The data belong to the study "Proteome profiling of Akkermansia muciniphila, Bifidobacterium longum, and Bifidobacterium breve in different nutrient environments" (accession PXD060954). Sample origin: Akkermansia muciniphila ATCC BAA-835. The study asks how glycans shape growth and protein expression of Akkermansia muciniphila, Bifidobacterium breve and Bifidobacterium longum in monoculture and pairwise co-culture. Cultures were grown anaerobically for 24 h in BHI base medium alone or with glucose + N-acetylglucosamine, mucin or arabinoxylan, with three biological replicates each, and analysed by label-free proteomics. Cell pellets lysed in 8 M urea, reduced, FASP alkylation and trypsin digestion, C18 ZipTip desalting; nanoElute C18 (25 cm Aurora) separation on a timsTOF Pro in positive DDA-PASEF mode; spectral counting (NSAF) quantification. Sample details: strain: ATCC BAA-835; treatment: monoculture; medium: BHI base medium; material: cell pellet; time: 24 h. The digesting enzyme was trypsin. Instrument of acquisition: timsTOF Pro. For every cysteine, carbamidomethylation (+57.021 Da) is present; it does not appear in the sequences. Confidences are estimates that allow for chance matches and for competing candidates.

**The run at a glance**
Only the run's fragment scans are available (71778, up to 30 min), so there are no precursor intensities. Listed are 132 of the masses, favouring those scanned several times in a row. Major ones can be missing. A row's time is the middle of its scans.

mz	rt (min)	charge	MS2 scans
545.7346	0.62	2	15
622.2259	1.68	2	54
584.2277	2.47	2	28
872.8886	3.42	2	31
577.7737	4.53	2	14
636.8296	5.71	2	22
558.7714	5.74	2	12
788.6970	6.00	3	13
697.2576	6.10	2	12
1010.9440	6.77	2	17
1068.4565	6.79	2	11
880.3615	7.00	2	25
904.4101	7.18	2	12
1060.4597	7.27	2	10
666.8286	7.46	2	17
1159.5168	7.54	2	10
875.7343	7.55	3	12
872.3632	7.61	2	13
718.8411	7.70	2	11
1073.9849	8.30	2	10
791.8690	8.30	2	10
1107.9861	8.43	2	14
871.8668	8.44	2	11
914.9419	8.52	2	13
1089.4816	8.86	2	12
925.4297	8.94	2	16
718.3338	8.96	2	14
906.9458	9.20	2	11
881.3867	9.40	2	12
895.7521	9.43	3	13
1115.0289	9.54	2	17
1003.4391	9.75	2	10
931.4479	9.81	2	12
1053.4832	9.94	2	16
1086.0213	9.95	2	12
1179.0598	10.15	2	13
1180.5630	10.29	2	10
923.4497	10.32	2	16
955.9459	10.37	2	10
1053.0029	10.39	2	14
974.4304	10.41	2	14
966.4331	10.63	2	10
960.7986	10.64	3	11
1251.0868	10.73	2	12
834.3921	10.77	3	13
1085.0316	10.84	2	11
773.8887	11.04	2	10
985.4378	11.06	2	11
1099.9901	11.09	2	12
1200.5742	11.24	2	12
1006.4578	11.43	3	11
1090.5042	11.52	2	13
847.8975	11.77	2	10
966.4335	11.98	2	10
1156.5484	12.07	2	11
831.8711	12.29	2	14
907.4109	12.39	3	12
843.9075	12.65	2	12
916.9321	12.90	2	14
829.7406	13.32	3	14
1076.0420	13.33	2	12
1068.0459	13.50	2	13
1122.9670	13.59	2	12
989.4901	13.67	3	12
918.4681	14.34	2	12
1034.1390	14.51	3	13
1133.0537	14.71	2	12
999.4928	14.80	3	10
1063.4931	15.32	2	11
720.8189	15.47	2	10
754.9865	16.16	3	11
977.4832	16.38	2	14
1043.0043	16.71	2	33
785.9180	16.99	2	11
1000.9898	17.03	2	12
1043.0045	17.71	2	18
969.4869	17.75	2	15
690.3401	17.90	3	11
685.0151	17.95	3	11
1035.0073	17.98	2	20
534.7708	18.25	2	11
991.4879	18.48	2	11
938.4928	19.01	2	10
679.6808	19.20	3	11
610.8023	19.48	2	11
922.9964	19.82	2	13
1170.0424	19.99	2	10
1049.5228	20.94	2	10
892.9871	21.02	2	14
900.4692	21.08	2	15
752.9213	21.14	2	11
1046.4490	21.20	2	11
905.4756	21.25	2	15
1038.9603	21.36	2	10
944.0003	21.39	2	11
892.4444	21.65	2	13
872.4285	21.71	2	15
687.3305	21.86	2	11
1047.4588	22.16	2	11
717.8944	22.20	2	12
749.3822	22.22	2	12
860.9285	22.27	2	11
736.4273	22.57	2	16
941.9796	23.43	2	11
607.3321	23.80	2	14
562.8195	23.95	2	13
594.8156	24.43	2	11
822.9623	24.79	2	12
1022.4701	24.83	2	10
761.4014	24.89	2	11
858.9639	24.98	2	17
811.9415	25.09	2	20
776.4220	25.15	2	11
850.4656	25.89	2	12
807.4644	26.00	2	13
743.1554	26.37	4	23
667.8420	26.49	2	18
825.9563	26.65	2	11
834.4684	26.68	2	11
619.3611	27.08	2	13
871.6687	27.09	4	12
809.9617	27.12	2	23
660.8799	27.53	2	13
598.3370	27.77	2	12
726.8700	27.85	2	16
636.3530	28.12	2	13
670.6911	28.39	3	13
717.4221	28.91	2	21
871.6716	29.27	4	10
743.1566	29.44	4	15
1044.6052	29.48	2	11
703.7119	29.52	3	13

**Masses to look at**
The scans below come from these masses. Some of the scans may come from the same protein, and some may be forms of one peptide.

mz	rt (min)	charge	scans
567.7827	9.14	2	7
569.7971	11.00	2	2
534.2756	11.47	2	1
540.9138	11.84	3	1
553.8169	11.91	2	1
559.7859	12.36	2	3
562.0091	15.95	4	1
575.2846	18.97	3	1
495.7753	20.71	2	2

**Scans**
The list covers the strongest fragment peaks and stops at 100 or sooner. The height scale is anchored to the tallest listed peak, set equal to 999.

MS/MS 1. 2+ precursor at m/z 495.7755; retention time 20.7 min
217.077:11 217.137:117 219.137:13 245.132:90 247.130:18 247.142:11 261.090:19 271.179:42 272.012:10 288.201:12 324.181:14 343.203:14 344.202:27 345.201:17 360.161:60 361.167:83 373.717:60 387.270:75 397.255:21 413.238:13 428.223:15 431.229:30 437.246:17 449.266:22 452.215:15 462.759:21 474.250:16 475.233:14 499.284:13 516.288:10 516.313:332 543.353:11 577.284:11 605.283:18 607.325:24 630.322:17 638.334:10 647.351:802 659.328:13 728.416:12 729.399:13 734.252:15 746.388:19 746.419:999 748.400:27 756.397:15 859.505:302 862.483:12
Fragment matches:
mz,ion
217.137,a2
245.132,b2
261.090,internal ME
271.179,y2-NH3
288.201,y2
324.181,y5^2+
344.202,b3
360.161,internal VME
373.717,y6^2+
387.270,y3
475.233,b4
499.284,y4-NH3
516.313,y4
630.322,y5-NH3
647.351,y5
728.416,y6-H2O
729.399,y6-NH3
746.419,y6
859.505,y7
Match: MLVMEVLR
Match confidence: confident, 99%

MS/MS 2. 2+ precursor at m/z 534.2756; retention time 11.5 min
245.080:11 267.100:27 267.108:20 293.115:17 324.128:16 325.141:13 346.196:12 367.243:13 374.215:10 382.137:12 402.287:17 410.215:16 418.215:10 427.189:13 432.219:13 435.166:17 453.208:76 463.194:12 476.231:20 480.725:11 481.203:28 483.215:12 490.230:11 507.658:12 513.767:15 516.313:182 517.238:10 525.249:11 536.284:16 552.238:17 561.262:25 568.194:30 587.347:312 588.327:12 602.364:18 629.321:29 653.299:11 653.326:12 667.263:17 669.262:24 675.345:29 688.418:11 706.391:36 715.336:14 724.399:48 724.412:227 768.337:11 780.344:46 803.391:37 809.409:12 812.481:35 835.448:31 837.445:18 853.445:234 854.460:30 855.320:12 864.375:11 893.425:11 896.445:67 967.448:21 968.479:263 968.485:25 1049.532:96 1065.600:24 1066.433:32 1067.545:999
Fragment matches:
mz,ion
267.108,internal EH
324.128,internal HAD
418.215,y7-H2O^2+
453.208,a4
463.194,b4-H2O
476.231,y8-NH3^2+
481.203,b4
516.313,y4
552.238,b5
587.347,y5
667.263,b6
706.391,y6-H2O
724.412,y6
780.344,b7
835.448,y7-H2O
853.445,y7
893.425,b8
968.479,y8
1067.545,prec
Match: VDEHADLLR
Match confidence: confident, 99%

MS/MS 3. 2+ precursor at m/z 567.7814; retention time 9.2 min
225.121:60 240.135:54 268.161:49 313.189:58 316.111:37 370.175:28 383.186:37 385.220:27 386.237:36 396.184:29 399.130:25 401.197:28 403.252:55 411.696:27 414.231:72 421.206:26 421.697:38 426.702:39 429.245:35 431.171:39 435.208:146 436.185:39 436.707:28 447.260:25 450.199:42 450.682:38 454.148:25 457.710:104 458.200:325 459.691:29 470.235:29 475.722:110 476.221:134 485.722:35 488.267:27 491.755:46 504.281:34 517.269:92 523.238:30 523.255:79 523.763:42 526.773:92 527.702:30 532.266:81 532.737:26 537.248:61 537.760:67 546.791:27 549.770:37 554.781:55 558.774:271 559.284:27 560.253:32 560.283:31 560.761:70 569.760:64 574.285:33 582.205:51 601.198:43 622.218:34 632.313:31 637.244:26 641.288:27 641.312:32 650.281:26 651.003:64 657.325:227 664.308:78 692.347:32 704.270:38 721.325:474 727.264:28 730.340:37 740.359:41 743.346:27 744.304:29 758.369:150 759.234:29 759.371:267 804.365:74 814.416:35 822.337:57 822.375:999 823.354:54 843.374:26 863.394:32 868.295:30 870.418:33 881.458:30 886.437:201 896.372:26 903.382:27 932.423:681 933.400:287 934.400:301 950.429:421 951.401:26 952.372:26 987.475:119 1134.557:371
Fragment matches:
mz,ion
313.189,b3
385.220,y3-NH3
386.237,a4
411.696,y7^2+
414.231,b4
475.722,y8^2+
517.269,y4
523.255,y9-H2O^2+
532.266,y9^2+
558.774,prec-H2O^2+
664.308,y5
721.325,y6
804.365,y7-H2O
822.375,y7
886.437,y8-CH4SO
932.423,y8-H2O
933.400,y8-NH3
934.400,y8-NH3 13C
950.429,y8
1134.557,prec
Match: AIQTGM(+15.99)DNLR
Match confidence: confident, 99%

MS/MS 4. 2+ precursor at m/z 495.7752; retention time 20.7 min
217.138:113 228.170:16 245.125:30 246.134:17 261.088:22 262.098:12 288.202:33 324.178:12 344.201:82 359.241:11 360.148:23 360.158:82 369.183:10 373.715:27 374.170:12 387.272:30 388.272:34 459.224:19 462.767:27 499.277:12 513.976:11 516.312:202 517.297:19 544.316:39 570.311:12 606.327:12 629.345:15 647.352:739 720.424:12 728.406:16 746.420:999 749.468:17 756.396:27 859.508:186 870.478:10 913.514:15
The same precursor as scan 1 and at about the same time. Recurring here: that scan's y2, y3, y4, y5, y5^2+, y6, y6^2+ and y7.
Fragment matches:
mz,ion
217.138,a2
261.088,internal ME
288.202,y2
324.178,y5^2+
344.201,b3
360.158,internal VME
373.715,y6^2+
387.272,y3
459.224,internal VMEV
516.312,y4
629.345,y5-H2O
647.352,y5
728.406,y6-H2O
746.420,y6
859.508,y7
Match: MLVMEVLR
Match confidence: confident, 99%

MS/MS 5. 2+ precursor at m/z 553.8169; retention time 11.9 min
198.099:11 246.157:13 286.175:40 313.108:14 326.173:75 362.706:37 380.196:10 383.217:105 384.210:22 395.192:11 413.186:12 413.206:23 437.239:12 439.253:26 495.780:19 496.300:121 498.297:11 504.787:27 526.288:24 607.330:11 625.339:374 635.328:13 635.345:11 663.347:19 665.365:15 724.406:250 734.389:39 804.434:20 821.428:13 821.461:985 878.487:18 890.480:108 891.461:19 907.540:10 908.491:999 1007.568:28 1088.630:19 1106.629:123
Fragment matches:
mz,ion
246.157,y2
286.175,b3
362.706,y6^2+
383.217,y3
439.253,internal PVEL
495.780,y9-NH3^2+
496.300,y4
607.330,y5-H2O
625.339,y5
724.406,y6
804.434,y7-NH3
821.461,y7
890.480,y8-H2O
891.461,y8-NH3
908.491,y8
1007.568,y9
1106.629,prec
Match: VVSPVELHAR
Match confidence: confident, 99%

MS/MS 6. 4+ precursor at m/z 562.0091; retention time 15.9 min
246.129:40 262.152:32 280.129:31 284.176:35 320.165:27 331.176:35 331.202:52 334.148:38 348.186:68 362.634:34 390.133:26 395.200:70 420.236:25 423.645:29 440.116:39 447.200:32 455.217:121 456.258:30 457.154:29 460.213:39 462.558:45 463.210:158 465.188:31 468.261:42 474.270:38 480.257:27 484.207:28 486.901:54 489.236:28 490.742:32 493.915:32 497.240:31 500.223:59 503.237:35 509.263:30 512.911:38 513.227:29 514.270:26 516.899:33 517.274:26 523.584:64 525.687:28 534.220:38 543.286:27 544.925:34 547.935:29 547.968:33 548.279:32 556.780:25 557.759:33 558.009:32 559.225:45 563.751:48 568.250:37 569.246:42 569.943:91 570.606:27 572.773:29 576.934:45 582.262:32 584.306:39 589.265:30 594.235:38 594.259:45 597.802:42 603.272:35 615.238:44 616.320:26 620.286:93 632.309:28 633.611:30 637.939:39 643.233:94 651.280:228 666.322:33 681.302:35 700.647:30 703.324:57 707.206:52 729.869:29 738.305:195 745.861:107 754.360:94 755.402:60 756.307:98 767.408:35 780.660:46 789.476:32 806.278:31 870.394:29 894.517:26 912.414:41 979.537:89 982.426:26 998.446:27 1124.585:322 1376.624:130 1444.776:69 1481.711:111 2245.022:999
Fragment matches:
mz,ion
348.186,y4
395.200,internal HEK
463.210,y5
465.188,b4-H2O
497.240,y14^3+
503.237,b12^3+
557.759,prec-NH3^4+
558.009,prec-NH3^4+ 13C
568.250,b9^2+
594.259,y6
615.238,a5
620.286,y12^2+
632.309,b10^2+
643.233,b5
651.280,y7
681.302,b18^3+
703.324,y19^3+
738.305,y8
745.861,b12-NH3^2+
754.360,b12^2+
756.307,b6
982.426,y10
1376.624,y13
2245.022,prec
Match: HDMVCLLHEKPFSGMN(+0.98)GSGK
Match confidence: confident, 99%

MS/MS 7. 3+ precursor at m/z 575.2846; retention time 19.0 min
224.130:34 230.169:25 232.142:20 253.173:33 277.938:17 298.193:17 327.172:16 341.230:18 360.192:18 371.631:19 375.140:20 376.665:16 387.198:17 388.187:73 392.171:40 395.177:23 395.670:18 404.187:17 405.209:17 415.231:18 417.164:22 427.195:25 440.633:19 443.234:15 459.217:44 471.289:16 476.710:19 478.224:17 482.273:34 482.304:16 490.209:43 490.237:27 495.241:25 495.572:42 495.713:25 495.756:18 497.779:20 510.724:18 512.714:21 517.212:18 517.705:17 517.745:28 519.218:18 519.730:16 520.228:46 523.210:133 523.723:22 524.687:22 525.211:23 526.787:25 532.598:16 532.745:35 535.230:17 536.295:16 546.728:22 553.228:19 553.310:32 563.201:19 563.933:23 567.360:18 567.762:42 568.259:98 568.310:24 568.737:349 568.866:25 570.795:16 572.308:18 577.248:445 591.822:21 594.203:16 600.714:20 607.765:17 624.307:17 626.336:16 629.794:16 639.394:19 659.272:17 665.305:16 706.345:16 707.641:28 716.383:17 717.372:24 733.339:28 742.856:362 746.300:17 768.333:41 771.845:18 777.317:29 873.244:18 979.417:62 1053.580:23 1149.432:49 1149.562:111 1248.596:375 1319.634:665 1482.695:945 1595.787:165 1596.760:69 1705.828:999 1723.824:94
Fragment matches:
mz,ion
232.142,y2
341.230,internal ALR
375.140,y3-NH3
387.198,b3-H2O
388.187,b3-NH3
392.171,y3
405.209,b3
459.217,b4-NH3
482.273,internal LRPD
490.209,y8^2+
523.210,y4
532.598,y13^3+
568.259,y9^2+
572.308,b5-NH3
733.339,y12-NH3^2+
979.417,y8
1248.596,y10
1319.634,y11
1482.695,y12
1595.787,y13
Match: QLYALRPDLMMCGR
Match confidence: confident, 99%

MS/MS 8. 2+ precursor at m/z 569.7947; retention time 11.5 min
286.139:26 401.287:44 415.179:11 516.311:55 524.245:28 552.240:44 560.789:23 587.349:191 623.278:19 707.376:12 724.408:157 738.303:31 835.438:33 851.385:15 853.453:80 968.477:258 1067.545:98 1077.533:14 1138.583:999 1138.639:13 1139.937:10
Against scan 2, the neutral mass is about 71.04 Da heavier. Recurring here: scan 2's y4, y5, y6, y7 and y8. Shifted by that mass: that scan's b4 to 552.240 (b5 here), b5 to 623.278 (b6 here), b6 to 738.303 (b7 here), b7 to 851.385 (b8 here).
Fragment matches:
mz,ion
286.139,b3
401.287,y3
415.179,b4
516.311,y4
524.245,a5
552.240,b5
560.789,prec-H2O^2+
587.349,y5
623.278,b6
707.376,y6-NH3
724.408,y6
738.303,b7
835.438,y7-H2O
851.385,b8
853.453,y7
968.477,y8
1067.545,y9
1138.583,prec
Match: AVDEHADLLR
Match confidence: confident, 99%

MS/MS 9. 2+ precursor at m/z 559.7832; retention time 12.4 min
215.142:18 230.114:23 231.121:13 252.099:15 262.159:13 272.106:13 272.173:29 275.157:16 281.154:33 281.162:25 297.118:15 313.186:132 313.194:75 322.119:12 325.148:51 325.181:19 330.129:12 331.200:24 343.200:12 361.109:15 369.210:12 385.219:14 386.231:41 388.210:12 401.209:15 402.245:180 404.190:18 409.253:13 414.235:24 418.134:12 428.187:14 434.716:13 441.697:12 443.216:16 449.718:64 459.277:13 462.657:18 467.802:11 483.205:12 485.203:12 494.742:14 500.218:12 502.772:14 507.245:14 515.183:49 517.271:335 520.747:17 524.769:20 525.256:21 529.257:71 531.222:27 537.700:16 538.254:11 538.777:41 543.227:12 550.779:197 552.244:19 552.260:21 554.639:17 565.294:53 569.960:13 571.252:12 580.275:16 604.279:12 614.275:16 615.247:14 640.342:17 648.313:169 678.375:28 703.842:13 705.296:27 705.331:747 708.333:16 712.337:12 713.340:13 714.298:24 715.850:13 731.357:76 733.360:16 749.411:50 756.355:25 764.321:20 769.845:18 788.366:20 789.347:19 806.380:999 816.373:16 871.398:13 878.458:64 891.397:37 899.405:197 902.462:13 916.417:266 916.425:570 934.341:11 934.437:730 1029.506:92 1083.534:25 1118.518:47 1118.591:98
Against scan 3, the neutral mass is about 16.00 Da lighter. The peaks in common include scan 3's b3, b4 and y4. Moved by the same mass: scan 3's y5 to 648.313, y6 to 705.331, y7 to 806.380, y8 to 934.437.
Fragment matches:
mz,ion
230.114,internal QT
313.186,b3
385.219,y3-NH3
402.245,y3
414.235,b4
517.271,y4
550.779,prec-H2O^2+
648.313,y5
705.331,y6
788.366,y7-H2O
789.347,y7-NH3
806.380,y7
916.425,y8-H2O
934.437,y8
1029.506,y9-H2O
Match: AIQTGMDNLR
Match confidence: confident, 99%

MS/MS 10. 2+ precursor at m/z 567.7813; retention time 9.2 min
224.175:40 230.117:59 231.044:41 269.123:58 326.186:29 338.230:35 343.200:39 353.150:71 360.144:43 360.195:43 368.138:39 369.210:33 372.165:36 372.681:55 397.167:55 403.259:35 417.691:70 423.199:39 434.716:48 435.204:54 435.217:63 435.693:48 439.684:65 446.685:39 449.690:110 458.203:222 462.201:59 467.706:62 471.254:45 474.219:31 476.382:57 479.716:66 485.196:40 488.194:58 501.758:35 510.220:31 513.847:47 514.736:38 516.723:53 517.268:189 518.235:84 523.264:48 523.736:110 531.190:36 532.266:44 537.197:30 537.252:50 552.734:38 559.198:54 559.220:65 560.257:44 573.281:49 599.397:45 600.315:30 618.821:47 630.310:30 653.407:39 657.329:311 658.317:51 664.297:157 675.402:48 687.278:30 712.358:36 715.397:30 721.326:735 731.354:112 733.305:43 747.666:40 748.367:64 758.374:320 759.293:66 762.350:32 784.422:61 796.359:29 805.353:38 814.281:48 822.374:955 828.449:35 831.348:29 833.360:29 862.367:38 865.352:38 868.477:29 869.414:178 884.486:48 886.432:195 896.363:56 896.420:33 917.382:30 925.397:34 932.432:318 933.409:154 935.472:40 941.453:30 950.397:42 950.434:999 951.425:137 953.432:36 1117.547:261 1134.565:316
The same precursor as scan 3 and at about the same time. Recurring here: that scan's y4, y5, y6, y7, y8 and y9^2+.
Fragment matches:
mz,ion
471.254,b5
517.268,y4
523.264,y9-H2O^2+
532.266,y9^2+
657.329,y6-CH4SO
664.297,y5
721.326,y6
733.305,b7
758.374,y7-CH4SO
805.353,y7-NH3
822.374,y7
886.432,y8-CH4SO
932.432,y8-H2O
933.409,y8-NH3
950.434,y8
Match: AIQTGM(+15.99)DNLR
Match confidence: confident, 99%

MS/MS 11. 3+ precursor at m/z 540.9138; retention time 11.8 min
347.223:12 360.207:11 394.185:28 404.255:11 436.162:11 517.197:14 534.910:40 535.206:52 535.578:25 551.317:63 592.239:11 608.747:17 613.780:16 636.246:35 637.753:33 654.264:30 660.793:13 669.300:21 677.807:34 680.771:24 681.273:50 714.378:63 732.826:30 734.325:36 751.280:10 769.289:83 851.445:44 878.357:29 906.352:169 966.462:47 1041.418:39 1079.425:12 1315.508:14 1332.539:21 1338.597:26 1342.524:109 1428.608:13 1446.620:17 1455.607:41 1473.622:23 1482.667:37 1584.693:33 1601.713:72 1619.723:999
Fragment matches:
mz,ion
347.223,y3
394.185,b3
404.255,y4
534.910,prec-NH3^3+
535.206,b8^2+
551.317,y5
608.747,b9^2+
613.780,y10^2+
636.246,b5-H2O
654.264,b5
669.300,y11-NH3^2+
677.807,y11^2+
680.771,b11^2+
681.273,b11^2+ 13C
714.378,y6
732.826,y12-H2O^2+
751.280,b6-H2O
769.289,b6
851.445,y7
878.357,a7
906.352,b7
966.462,y8
1342.524,b11-H2O
1455.607,b12-H2O
1473.622,b12
1482.667,y12
1619.723,prec
Match: HQQMEDHYFGSIK as its M+1 isotope
Match confidence: confident, 99%

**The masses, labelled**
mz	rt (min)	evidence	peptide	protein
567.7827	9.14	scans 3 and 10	AIQTGM(+15.99)DNLR	Glutamine synthetase catalytic region (B2URJ8)
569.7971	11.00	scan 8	AVDEHADLLR	Glutamine synthetase catalytic region (B2URJ8)
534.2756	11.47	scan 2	VDEHADLLR	Glutamine synthetase catalytic region (B2URJ8)
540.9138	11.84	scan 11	HQQMEDHYFGSIK as its M+1 isotope	Glutamine synthetase catalytic region (B2URJ8)
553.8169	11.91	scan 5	VVSPVELHAR	Glutamine synthetase catalytic region (B2URJ8)
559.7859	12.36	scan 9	AIQTGMDNLR	Glutamine synthetase catalytic region (B2URJ8)
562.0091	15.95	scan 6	HDMVCLLHEKPFSGMN(+0.98)GSGK	Glutamine synthetase catalytic region (B2URJ8)
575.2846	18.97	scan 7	QLYALRPDLMMCGR	Glutamine synthetase catalytic region (B2URJ8)
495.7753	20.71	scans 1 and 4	MLVMEVLR	Glutamine synthetase catalytic region (B2URJ8)

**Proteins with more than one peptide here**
- Scans 1, 2, 3, 4, 5, 6, 7, 8, 9, 10 and 11: 8 peptides of Glutamine synthetase catalytic region (Amuc_1258, B2URJ8). These scans cover residues 218-231, 241-253, 303-310, 316-335, 372-381, 570-579 and 668-677 of its 703 residues.